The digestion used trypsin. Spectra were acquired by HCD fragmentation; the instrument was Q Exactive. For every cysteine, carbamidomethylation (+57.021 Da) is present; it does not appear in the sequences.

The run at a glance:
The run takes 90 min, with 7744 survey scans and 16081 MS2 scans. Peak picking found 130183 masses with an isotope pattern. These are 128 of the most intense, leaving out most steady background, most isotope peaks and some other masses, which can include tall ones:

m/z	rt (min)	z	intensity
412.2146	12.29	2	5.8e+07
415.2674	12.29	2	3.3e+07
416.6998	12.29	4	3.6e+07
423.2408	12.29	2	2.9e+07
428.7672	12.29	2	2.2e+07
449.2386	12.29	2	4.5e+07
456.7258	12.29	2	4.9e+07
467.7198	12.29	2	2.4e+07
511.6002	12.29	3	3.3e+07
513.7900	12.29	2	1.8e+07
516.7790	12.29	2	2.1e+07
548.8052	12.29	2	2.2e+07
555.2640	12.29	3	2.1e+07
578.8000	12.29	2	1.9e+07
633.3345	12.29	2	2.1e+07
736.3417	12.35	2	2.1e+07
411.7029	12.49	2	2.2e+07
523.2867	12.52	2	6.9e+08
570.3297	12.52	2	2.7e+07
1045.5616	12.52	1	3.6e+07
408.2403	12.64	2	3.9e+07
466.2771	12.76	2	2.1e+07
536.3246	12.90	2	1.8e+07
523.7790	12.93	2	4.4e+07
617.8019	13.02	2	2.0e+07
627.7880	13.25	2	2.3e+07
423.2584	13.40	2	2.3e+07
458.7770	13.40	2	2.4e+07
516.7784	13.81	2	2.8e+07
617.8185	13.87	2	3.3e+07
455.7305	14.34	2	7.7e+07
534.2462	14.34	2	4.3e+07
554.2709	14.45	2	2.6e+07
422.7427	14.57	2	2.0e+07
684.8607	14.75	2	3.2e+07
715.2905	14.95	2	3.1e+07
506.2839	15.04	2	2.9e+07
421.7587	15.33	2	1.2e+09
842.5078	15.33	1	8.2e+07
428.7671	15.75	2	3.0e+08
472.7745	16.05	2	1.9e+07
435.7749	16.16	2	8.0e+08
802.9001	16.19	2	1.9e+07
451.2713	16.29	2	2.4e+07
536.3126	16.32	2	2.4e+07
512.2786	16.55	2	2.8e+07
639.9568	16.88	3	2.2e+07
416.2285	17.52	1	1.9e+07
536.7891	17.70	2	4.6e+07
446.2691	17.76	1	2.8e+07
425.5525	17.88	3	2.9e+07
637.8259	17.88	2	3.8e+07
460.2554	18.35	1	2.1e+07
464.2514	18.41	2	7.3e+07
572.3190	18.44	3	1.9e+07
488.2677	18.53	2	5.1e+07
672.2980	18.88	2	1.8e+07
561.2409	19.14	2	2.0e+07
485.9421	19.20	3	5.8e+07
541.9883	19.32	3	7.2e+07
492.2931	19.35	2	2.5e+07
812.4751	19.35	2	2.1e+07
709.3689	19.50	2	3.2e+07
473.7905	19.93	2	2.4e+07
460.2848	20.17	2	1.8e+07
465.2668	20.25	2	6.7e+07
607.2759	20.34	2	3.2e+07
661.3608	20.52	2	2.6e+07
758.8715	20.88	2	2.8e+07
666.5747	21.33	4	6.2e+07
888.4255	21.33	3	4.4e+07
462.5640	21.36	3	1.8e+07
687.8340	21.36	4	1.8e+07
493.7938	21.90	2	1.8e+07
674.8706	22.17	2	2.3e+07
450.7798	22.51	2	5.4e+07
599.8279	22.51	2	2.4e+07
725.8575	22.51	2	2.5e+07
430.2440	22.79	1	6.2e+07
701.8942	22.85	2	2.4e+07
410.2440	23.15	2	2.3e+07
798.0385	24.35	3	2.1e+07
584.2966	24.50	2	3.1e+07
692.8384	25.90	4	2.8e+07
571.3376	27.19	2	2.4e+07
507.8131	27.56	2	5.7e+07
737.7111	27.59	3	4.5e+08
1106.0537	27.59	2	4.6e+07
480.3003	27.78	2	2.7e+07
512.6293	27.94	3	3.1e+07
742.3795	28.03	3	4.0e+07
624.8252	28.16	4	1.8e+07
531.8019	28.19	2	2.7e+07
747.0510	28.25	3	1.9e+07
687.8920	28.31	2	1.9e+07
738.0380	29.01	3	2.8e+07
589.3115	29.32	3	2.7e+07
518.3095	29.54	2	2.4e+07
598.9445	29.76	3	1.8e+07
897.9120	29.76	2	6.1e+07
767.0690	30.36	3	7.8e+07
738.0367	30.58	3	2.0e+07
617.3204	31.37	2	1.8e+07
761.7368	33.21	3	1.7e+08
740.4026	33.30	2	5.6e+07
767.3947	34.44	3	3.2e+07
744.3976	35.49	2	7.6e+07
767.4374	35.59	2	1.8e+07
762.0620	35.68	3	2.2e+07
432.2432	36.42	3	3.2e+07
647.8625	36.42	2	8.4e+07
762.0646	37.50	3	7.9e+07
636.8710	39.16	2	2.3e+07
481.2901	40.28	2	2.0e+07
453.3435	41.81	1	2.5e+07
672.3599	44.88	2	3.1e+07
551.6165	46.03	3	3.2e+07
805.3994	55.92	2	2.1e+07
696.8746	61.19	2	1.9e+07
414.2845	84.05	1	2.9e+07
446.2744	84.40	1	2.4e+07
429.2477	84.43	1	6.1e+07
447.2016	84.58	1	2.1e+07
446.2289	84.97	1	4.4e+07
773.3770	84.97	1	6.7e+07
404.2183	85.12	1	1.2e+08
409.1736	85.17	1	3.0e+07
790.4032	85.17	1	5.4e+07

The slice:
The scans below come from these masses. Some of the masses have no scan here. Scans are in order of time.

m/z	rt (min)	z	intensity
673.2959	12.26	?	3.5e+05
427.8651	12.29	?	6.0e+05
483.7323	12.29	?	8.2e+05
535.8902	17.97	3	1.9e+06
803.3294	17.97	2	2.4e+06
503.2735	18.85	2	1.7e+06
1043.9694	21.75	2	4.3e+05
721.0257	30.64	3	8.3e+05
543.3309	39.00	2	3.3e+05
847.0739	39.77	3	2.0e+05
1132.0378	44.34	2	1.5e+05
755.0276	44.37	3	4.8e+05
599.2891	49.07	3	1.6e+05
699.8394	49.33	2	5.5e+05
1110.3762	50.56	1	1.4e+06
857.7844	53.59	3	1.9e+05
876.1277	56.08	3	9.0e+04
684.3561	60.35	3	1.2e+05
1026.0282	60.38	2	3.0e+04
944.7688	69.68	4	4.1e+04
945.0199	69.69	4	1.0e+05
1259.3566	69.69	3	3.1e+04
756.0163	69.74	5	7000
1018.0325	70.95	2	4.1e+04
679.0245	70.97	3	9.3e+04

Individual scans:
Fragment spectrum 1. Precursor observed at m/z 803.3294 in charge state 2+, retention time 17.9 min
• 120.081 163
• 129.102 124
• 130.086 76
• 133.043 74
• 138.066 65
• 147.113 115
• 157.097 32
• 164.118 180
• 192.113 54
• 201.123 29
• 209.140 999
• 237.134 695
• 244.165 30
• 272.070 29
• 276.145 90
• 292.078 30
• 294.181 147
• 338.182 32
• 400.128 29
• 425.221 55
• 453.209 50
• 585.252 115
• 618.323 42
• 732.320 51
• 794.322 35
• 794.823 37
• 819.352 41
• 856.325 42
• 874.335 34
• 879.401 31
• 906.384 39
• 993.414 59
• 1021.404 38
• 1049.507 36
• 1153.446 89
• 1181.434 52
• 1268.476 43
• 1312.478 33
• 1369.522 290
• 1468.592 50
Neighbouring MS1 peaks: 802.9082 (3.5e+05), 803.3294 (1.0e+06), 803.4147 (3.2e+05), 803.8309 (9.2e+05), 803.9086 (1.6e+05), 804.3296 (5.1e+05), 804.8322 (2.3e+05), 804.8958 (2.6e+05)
Peptide call: HVTDCSSSFCMFK 99%
Interpreted peaks: 120.081 -> Imm-F, 129.102 -> y(1)-H2O, 130.086 -> y(1)-NH3, 133.043 -> Imm-C(cam), 147.113 -> y(1), 201.123 -> int. VT, 209.140 -> a(2), 237.134 -> b(2), 292.078 -> int. CM, 294.181 -> y(2), 338.182 -> b(3), 425.221 -> y(3), 453.209 -> b(4), 585.252 -> y(4), 732.320 -> y(5), 794.322 -> prec-H2O 2+, 794.823 -> prec-H2O 2+ M+1, 819.352 -> y(6), 856.325 -> b(8)-H2O, 874.335 -> b(8), 906.384 -> y(7), 993.414 -> y(8), 1021.404 -> b(9), 1153.446 -> y(9), 1181.434 -> b(10), 1268.476 -> y(10), 1312.478 -> b(11), 1369.522 -> y(11), 1468.592 -> y(12)

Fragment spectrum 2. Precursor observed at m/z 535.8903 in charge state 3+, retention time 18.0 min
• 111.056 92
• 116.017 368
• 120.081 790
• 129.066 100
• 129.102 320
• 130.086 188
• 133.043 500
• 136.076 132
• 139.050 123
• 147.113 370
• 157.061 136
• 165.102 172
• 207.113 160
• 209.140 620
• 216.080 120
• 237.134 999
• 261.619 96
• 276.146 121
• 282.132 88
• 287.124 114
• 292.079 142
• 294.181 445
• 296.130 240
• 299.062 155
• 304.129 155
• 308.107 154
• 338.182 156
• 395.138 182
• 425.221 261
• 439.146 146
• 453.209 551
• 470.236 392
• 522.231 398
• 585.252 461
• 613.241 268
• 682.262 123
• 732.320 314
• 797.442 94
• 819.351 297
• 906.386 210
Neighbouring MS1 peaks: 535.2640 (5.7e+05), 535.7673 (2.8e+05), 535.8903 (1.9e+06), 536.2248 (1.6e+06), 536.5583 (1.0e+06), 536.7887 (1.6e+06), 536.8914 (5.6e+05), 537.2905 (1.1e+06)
Same neutral mass as scan 1, in a different charge state and at about the same time. The peaks in common include that scan's b(4), y(1), y(2), y(3), y(4), y(5), y(6) and y(7).
Peptide call: HVTDCSSSFCMFK 99%
Interpreted peaks: 120.081 -> Imm-F, 129.102 -> y(1)-H2O, 130.086 -> y(1)-NH3, 133.043 -> Imm-C(cam), 147.113 -> y(1), 209.140 -> a(2), 237.134 -> b(2), 292.079 -> int. CM, 294.181 -> y(2), 308.107 -> int. FC, 338.182 -> b(3), 395.138 -> int. SFC, 425.221 -> y(3), 439.146 -> int. FCM, 453.209 -> b(4), 585.252 -> y(4), 613.241 -> b(5), 682.262 -> b(6)-H2O, 732.320 -> y(5), 819.351 -> y(6), 906.386 -> y(7)

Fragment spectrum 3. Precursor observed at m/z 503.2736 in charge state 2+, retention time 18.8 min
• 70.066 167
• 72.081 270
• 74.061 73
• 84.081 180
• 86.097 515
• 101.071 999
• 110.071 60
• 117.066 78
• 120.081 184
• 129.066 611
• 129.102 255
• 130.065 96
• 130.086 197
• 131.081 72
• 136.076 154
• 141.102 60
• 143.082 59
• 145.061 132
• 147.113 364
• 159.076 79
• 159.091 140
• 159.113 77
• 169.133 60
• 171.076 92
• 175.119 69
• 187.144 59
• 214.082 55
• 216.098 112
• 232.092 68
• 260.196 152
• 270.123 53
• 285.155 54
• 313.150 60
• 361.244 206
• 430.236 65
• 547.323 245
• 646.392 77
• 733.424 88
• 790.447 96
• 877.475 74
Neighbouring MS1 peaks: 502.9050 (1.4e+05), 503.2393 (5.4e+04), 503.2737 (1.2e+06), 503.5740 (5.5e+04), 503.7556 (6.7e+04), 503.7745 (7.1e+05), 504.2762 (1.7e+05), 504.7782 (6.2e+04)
Peptide call: GASGSVWTLK 99%
Interpreted peaks: 72.081 -> Imm-V, 74.061 -> Imm-T, 84.081 -> Imm-K-NH3, 86.097 -> Imm-L/I, 101.071 -> a(2), 117.066 -> int. SG-CO, 129.066 -> b(2), 129.102 -> y(1)-H2O, 130.086 -> y(1)-NH3, 131.081 -> int. AS-CO, 145.061 -> int. SG, 147.113 -> y(1), 159.076 -> int. AS, 159.091 -> Imm-W, 214.082 -> int. SGS-H2O, 216.098 -> b(3), 232.092 -> int. SGS, 260.196 -> y(2), 361.244 -> y(3), 430.236 -> y(8)-H2O 2+, 547.323 -> y(4), 646.392 -> y(5), 733.424 -> y(6), 790.447 -> y(7), 877.475 -> y(8)

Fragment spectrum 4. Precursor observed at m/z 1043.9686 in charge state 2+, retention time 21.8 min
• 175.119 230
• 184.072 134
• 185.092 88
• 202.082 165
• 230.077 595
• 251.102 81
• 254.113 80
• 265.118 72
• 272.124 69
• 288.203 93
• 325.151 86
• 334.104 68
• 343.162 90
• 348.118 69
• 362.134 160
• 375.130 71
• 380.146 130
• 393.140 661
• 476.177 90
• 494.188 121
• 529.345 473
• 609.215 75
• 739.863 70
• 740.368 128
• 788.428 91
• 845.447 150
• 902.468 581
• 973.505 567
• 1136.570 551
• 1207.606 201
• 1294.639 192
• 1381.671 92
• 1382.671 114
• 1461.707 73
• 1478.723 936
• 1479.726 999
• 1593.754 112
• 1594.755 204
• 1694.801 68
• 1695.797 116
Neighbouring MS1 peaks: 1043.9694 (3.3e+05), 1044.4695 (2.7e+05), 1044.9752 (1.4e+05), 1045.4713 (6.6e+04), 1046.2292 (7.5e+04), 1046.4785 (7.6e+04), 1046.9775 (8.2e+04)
Peptide call: NDYTDPSSAYAGGGSDQIIR 99%
Interpreted peaks: 175.119 -> y(1), 185.092 -> int. PS, 202.082 -> a(2), 230.077 -> b(2), 254.113 -> int. PSS-H2O, 265.118 -> int. YT, 272.124 -> int. PSS, 288.203 -> y(2), 343.162 -> int. PSSA, 362.134 -> int. DYT-H2O, 375.130 -> b(3)-H2O, 380.146 -> int. DYT, 393.140 -> b(3), 476.177 -> b(4)-H2O, 494.188 -> b(4), 529.345 -> y(4), 609.215 -> b(5), 739.863 -> y(15) 2+, 788.428 -> y(7), 845.447 -> y(8), 902.468 -> y(9), 973.505 -> y(10), 1136.570 -> y(11), 1207.606 -> y(12), 1294.639 -> y(13), 1381.671 -> y(14), 1382.671 -> y(14) M+1, 1461.707 -> y(15)-NH3, 1478.723 -> y(15), 1479.726 -> y(15) M+1, 1593.754 -> y(16), 1594.755 -> y(16) M+1, 1694.801 -> y(17), 1695.797 -> y(17) M+1

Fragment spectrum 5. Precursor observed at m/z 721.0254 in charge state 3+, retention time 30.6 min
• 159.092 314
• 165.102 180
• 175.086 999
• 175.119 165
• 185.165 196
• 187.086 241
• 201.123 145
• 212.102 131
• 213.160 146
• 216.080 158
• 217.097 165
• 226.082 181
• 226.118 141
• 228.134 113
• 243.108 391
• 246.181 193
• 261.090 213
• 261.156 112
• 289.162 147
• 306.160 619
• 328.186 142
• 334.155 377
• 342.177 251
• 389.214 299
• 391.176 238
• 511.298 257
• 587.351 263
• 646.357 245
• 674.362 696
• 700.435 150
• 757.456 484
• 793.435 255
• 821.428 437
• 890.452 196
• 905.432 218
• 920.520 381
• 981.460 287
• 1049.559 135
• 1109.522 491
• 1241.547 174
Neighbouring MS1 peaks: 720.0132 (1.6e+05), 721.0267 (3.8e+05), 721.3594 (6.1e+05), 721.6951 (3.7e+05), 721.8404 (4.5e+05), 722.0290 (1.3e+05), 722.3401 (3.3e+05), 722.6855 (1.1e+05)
Peptide call: RPSVAYFCMEYGINQVVK 99%
Interpreted peaks: 246.181 -> y(2), 342.177 -> int. NQV, 511.298 -> b(5), 587.351 -> y(5), 674.362 -> b(6), 700.435 -> y(6), 757.456 -> y(7), 793.435 -> a(7), 821.428 -> b(7), 920.520 -> y(8), 981.460 -> b(8), 1049.559 -> y(9), 1241.547 -> b(10)
Looks chimeric with: FWGFGSDGTVGANK (2+, m/z 721.84): 261.156 -> y(2), 334.155 -> b(2), 389.214 -> y(4), 391.176 -> b(3), 905.432 -> y(10), 1109.522 -> y(12)

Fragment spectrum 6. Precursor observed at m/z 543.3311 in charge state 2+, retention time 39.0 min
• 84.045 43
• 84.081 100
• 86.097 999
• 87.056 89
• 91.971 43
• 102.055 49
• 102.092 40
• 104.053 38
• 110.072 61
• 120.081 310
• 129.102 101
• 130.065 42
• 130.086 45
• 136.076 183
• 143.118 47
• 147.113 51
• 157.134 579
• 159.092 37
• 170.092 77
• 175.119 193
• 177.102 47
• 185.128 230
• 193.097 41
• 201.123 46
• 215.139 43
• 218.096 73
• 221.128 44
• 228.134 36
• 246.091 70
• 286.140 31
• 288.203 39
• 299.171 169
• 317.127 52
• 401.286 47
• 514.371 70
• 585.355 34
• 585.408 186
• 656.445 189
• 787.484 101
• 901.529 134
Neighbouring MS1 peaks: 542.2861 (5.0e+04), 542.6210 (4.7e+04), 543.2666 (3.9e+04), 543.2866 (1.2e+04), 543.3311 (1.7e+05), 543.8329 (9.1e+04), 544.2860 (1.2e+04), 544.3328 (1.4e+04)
Peptide call: AINMAALLLR 99%
Interpreted peaks: 86.097 -> Imm-L/I, 87.056 -> Imm-N, 104.053 -> Imm-M, 157.134 -> a(2), 175.119 -> y(1), 185.128 -> b(2), 218.096 -> int. NM-CO, 228.134 -> int. IN, 246.091 -> int. NM, 288.203 -> y(2), 299.171 -> b(3), 317.127 -> int. NMA, 401.286 -> y(3), 514.371 -> y(4), 585.408 -> y(5), 656.445 -> y(6), 787.484 -> y(7), 901.529 -> y(8)

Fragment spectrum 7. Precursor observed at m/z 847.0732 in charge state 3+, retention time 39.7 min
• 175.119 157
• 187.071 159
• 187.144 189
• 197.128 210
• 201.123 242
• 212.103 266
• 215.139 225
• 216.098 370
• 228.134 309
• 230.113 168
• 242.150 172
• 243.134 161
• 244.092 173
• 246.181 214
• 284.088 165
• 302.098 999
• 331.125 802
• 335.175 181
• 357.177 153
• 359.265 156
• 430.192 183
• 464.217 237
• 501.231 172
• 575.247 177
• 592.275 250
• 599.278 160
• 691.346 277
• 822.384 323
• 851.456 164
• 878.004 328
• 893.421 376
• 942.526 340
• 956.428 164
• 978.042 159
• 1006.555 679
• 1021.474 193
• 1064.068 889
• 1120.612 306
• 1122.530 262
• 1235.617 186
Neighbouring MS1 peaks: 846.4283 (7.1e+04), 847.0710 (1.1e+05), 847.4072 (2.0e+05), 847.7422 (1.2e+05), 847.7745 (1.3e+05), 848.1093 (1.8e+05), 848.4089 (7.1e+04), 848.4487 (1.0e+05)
Peptide call: TNDVAGDGTTTATVLAQAM[Oxidation]IQEGMK 90%
Interpreted peaks: 216.098 -> b(2), 228.134 -> int. VAG, 244.092 -> int. AGD, 331.125 -> b(3), 335.175 -> y(3), 430.192 -> b(4), 464.217 -> y(4), 501.231 -> b(5), 575.247 -> y(5)-NH3, 592.275 -> y(5), 1122.530 -> y(10), 1235.617 -> y(11)

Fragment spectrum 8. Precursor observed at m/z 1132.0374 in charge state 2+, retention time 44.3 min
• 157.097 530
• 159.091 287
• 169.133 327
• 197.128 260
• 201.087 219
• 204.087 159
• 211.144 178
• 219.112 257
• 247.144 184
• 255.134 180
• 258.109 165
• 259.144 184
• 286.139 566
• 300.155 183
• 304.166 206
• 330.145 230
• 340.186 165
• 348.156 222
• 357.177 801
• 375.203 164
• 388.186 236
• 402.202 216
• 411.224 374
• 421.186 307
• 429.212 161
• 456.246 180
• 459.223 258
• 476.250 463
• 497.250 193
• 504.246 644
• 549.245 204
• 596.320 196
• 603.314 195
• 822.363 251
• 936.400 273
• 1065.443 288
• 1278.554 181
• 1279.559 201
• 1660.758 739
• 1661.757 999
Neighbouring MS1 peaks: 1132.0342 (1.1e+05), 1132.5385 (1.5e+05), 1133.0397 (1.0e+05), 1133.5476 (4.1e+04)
Peptide call: GVEAFVPVWNVENCIQCNK 99%
Interpreted peaks: 157.097 -> b(2), 159.091 -> Imm-W, 169.133 -> int. VP-CO, 197.128 -> int. VP, 201.087 -> int. EA, 219.112 -> int. AF, 247.144 -> int. FV, 286.139 -> b(3), 300.155 -> int. VEA, 330.145 -> int. EAF-H2O, 348.156 -> int. EAF, 357.177 -> b(4), 421.186 -> y(3), 476.250 -> a(5), 497.250 -> int. PVWN, 504.246 -> b(5), 549.245 -> y(4), 596.320 -> int. PVWNV, 603.314 -> b(6), 822.363 -> y(6), 936.400 -> y(7), 1065.443 -> y(8), 1278.554 -> y(10), 1279.559 -> y(10) M+1, 1660.758 -> y(13), 1661.757 -> y(13) M+1

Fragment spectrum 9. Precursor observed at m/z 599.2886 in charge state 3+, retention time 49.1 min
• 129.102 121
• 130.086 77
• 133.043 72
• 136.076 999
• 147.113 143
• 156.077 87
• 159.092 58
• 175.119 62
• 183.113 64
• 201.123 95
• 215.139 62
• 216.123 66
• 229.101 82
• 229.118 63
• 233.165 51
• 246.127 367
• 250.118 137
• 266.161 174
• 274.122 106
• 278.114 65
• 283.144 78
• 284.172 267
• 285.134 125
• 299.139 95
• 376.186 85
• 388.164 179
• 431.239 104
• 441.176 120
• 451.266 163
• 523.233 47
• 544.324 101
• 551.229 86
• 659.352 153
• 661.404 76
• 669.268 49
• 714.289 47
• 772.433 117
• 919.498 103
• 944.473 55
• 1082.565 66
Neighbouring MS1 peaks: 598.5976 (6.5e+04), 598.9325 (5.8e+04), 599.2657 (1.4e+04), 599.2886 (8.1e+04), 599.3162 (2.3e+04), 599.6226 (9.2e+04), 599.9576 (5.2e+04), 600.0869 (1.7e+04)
Peptide call: CLNYYYFLDLFHK 99%
Interpreted peaks: 129.102 -> y(1)-H2O, 130.086 -> y(1)-NH3, 133.043 -> a(1), 136.076 -> Imm-Y, 147.113 -> y(1), 201.123 -> int. LD-CO, 216.123 -> y(3) 2+, 229.118 -> int. LD, 246.127 -> a(2), 250.118 -> int. NY-CO, 266.161 -> y(2)-H2O, 274.122 -> b(2), 278.114 -> int. NY, 284.172 -> y(2), 285.134 -> int. FH, 376.186 -> int. FLD, 388.164 -> b(3), 431.239 -> y(3), 441.176 -> int. NYY, 523.233 -> a(4), 544.324 -> y(4), 551.229 -> b(4), 659.352 -> y(5), 714.289 -> b(5), 772.433 -> y(6), 919.498 -> y(7), 1082.565 -> y(8)

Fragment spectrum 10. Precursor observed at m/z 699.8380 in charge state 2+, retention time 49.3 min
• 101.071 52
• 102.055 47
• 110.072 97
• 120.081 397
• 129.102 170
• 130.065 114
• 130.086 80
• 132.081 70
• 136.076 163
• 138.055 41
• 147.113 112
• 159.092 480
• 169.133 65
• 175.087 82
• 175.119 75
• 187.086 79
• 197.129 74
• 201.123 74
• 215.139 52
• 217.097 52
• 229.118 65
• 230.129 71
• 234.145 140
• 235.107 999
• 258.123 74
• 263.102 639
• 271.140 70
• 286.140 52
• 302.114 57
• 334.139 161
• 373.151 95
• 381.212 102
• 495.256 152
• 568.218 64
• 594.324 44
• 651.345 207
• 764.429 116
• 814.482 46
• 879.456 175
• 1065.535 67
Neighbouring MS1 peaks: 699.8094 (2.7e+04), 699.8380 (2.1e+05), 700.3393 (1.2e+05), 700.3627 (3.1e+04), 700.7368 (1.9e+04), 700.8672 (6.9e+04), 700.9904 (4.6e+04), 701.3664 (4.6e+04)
Peptide call: DFAWDLGVNFSK 99%
Interpreted peaks: 120.081 -> Imm-F, 129.102 -> y(1)-H2O, 130.086 -> y(1)-NH3, 147.113 -> y(1), 159.092 -> Imm-W, 201.123 -> int. DL-CO, 229.118 -> int. DL, 230.129 -> int. AW-CO, 234.145 -> y(2), 235.107 -> a(2), 258.123 -> int. AW, 263.102 -> b(2), 271.140 -> int. GVN, 286.140 -> int. DLG, 302.114 -> int. WD, 334.139 -> b(3), 373.151 -> int. AWD, 381.212 -> y(3), 495.256 -> y(4), 594.324 -> y(5), 651.345 -> y(6), 764.429 -> y(7), 879.456 -> y(8), 1065.535 -> y(9)

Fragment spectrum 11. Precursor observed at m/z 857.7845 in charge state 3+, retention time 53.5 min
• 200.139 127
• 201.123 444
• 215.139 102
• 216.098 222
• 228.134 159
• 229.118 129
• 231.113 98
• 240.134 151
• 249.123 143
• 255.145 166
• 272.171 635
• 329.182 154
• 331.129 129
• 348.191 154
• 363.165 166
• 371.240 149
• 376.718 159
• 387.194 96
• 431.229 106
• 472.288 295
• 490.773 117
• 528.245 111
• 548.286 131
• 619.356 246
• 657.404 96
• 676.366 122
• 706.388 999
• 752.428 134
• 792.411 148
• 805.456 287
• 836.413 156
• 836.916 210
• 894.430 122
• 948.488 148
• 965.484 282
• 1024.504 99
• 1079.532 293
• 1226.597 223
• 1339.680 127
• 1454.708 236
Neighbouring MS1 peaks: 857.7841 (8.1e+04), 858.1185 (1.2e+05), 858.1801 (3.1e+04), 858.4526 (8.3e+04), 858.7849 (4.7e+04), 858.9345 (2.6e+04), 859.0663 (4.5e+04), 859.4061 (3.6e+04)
Peptide call: SLFTNILAEKDLFNCVSFTVPR 99%
Interpreted peaks: 201.123 -> b(2), 216.098 -> int. TN, 228.134 -> y(4)-NH3 2+, 229.118 -> int. DL, 231.113 -> int. FT-H2O, 249.123 -> int. FT, 255.145 -> y(2)-NH3, 272.171 -> y(2), 329.182 -> int. TNI, 348.191 -> b(3), 363.165 -> int. FTN, 371.240 -> y(3), 431.229 -> b(4)-H2O, 472.288 -> y(4), 619.356 -> y(5), 676.366 -> b(6), 706.388 -> y(6), 805.456 -> y(7), 948.488 -> y(16) 2+, 965.484 -> y(8), 1079.532 -> y(9), 1226.597 -> y(10), 1339.680 -> y(11), 1454.708 -> y(12)

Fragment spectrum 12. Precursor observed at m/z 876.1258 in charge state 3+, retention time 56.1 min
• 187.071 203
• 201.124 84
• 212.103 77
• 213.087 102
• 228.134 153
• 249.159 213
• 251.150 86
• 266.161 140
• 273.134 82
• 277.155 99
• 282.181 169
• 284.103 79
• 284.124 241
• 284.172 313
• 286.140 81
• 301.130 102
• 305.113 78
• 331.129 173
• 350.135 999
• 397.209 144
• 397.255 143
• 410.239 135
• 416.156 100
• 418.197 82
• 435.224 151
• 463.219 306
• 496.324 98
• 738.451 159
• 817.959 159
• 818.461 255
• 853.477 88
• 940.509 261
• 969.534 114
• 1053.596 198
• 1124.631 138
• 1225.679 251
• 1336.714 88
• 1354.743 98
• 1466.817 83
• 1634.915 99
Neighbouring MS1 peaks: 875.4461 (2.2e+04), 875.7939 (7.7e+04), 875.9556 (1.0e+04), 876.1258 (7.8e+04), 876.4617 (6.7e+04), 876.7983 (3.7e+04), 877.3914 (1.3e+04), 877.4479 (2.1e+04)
Peptide call: GEYIINWDPALQTALSDIEVIHK picked at isotope +1 95%
Interpreted peaks: 187.071 -> b(2), 201.124 -> int. LS, 213.087 -> int. DP, 228.134 -> int. IN, 249.159 -> int. YI-CO, 251.150 -> int. IH, 266.161 -> y(2)-H2O, 273.134 -> int. NW-CO, 277.155 -> int. YI, 282.181 -> int. PAL, 284.124 -> int. DPA, 284.172 -> y(2), 301.130 -> int. NW, 350.135 -> b(3), 397.209 -> int. DPAL, 397.255 -> y(3), 410.239 -> int. PALQ, 416.156 -> int. NWD, 435.224 -> a(4), 463.219 -> b(4), 496.324 -> y(4), 738.451 -> y(6), 817.959 -> y(15) 2+, 818.461 -> y(15) 2+ M+1, 853.477 -> y(7), 940.509 -> y(8), 1053.596 -> y(9), 1124.631 -> y(10), 1225.679 -> y(11), 1336.714 -> y(12)-NH3, 1466.817 -> y(13), 1634.915 -> y(15)

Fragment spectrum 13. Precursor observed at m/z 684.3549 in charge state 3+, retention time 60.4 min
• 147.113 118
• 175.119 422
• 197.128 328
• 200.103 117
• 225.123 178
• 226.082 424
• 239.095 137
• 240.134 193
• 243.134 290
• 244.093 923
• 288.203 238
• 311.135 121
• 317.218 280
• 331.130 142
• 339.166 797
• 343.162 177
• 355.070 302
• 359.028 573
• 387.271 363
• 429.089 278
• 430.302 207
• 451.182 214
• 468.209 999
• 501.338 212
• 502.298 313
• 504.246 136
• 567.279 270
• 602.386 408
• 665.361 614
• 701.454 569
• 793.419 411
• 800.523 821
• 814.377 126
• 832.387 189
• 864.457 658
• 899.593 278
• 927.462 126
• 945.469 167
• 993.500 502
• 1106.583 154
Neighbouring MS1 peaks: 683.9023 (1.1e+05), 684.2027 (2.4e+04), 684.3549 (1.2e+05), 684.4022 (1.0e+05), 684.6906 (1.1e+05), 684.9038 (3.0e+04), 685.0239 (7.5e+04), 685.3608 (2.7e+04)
Peptide call: GSLM[Oxidation]GAIEGLLEAQYDVLR 99%
Interpreted peaks: 175.119 -> y(1), 240.134 -> b(3)-H2O, 288.203 -> y(2), 387.271 -> y(3), 502.298 -> y(4), 665.361 -> y(5), 793.419 -> y(6), 814.377 -> b(9)-H2O, 832.387 -> b(9), 864.457 -> y(7), 927.462 -> b(10)-H2O, 945.469 -> b(10), 993.500 -> y(8), 1106.583 -> y(9)

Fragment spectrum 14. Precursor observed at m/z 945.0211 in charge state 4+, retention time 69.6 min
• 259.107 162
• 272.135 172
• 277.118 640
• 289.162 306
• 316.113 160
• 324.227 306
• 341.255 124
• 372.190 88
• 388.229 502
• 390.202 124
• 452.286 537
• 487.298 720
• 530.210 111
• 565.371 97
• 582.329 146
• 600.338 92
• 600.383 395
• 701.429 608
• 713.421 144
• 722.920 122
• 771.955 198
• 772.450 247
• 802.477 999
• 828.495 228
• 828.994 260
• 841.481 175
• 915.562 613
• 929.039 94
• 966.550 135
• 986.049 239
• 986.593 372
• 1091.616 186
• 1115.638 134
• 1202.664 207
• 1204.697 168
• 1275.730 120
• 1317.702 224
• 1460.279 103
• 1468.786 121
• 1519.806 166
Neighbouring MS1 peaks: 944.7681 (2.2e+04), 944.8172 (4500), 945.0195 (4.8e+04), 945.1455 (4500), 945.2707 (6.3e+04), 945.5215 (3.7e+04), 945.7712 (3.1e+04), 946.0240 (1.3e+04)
Peptide call: EFLPILQPAAESGRPLLVIAEDVDSEALTTLVVNR picked at isotope +1 99%
Interpreted peaks: 259.107 -> b(2)-H2O, 272.135 -> y(2)-NH3, 277.118 -> b(2), 289.162 -> y(2), 316.113 -> int. AED, 324.227 -> int. LPI, 372.190 -> b(3)-H2O, 388.229 -> y(3), 390.202 -> b(3), 452.286 -> int. PILQ, 487.298 -> y(4), 582.329 -> b(5)-H2O, 600.338 -> b(5), 600.383 -> y(5), 701.429 -> y(6), 713.421 -> b(6), 802.477 -> y(7), 841.481 -> b(7), 915.562 -> y(8), 966.550 -> b(18) 2+, 986.593 -> y(9), 1115.638 -> y(10), 1202.664 -> y(11), 1317.702 -> y(12)

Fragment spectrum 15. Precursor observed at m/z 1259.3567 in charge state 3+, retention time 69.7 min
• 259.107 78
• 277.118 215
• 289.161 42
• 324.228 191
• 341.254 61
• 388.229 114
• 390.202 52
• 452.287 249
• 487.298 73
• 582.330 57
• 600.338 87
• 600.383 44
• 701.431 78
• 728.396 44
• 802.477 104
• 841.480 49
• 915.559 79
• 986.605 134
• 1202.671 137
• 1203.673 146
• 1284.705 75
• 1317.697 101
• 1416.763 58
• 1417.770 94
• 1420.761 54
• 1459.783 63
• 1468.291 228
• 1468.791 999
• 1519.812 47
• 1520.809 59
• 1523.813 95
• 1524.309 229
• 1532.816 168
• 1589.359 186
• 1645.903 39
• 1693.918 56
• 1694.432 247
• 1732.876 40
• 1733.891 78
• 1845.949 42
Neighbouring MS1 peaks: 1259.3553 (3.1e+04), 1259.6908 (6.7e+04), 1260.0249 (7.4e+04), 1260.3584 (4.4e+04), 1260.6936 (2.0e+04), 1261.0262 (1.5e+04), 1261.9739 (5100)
Peptide call: EFLPILQPAAESGRPLLVIAEDVDSEALTTLVVNR 90%
Interpreted peaks: 259.107 -> b(2)-H2O, 277.118 -> b(2), 289.161 -> y(2), 324.228 -> int. LPI, 388.229 -> y(3), 390.202 -> b(3), 452.287 -> int. PILQ, 487.298 -> y(4), 582.330 -> b(5)-H2O, 600.338 -> b(5), 600.383 -> y(5), 701.431 -> y(6), 802.477 -> y(7), 841.480 -> b(7), 915.559 -> y(8), 986.605 -> y(9), 1202.671 -> y(11), 1203.673 -> y(22)-NH3 2+, 1317.697 -> y(12), 1416.763 -> y(13), 1417.770 -> y(13) M+1, 1459.783 -> y(28)-NH3 2+, 1468.291 -> y(28) 2+, 1523.813 -> y(29)-NH3 2+, 1524.309 -> y(29)-NH3 2+ M+1, 1693.918 -> y(32) 2+

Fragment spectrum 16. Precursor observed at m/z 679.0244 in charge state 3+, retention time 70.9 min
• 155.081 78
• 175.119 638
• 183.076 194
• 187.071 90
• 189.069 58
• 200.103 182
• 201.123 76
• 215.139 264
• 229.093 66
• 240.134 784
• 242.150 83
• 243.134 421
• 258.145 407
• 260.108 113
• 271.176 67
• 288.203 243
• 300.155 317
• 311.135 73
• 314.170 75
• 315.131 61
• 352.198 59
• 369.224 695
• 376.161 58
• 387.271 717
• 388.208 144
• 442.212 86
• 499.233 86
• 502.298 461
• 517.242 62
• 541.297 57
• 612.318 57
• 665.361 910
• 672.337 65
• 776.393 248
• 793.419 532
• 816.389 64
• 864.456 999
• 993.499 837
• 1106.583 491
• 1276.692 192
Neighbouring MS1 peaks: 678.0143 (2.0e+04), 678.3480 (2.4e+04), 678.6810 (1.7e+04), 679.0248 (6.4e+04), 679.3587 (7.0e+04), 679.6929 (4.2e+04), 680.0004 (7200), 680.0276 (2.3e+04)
Compared with scan 13, the neutral mass is about 15.99 Da lighter. The peaks in common include that scan's y(2), y(3), y(4), y(5), y(6), y(7), y(8) and y(9). Moved by the same mass: that scan's b(9) to 816.389.
Peptide call: GSLMGAIEGLLEAQYDVLR 99%
Interpreted peaks: 175.119 -> y(1), 187.071 -> int. EG, 189.069 -> int. MG, 200.103 -> int. AQ, 201.123 -> int. SL, 215.139 -> int. IE-CO, 240.134 -> b(3)-H2O, 242.150 -> int. GAI, 243.134 -> int. IE, 258.145 -> b(3), 260.108 -> int. MGA, 271.176 -> y(2)-NH3, 288.203 -> y(2), 300.155 -> int. IEG, 314.170 -> int. AIE, 387.271 -> y(3), 388.208 -> y(6)-H2O 2+, 499.233 -> b(6)-H2O, 502.298 -> y(4), 517.242 -> b(6), 612.318 -> b(7)-H2O, 665.361 -> y(5), 776.393 -> y(6)-NH3, 793.419 -> y(6), 816.389 -> b(9), 864.456 -> y(7), 993.499 -> y(8), 1106.583 -> y(9), 1276.692 -> y(11)

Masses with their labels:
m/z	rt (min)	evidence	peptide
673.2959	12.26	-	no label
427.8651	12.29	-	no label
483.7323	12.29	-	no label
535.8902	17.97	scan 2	HVTDCSSSFCMFK
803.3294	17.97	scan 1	HVTDCSSSFCMFK
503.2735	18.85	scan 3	GASGSVWTLK
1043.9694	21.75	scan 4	NDYTDPSSAYAGGGSDQIIR
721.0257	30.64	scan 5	RPSVAYFCMEYGINQVVK
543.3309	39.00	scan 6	AINMAALLLR
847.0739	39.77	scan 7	TNDVAGDGTTTATVLAQAM[Oxidation]IQEGMK
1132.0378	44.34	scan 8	GVEAFVPVWNVENCIQCNK
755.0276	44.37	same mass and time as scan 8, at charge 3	GVEAFVPVWNVENCIQCNK
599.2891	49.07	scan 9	CLNYYYFLDLFHK
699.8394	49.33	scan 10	DFAWDLGVNFSK
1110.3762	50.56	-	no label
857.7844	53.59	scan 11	SLFTNILAEKDLFNCVSFTVPR
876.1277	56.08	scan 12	GEYIINWDPALQTALSDIEVIHK picked at isotope +1
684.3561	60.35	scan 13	GSLM[Oxidation]GAIEGLLEAQYDVLR
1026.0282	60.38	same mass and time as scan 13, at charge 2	GSLM[Oxidation]GAIEGLLEAQYDVLR
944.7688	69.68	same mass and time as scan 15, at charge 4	EFLPILQPAAESGRPLLVIAEDVDSEALTTLVVNR
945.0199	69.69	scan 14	EFLPILQPAAESGRPLLVIAEDVDSEALTTLVVNR picked at isotope +1
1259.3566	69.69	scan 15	EFLPILQPAAESGRPLLVIAEDVDSEALTTLVVNR
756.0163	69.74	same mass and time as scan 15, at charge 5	EFLPILQPAAESGRPLLVIAEDVDSEALTTLVVNR
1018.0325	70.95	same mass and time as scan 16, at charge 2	GSLMGAIEGLLEAQYDVLR
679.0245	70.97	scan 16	GSLMGAIEGLLEAQYDVLR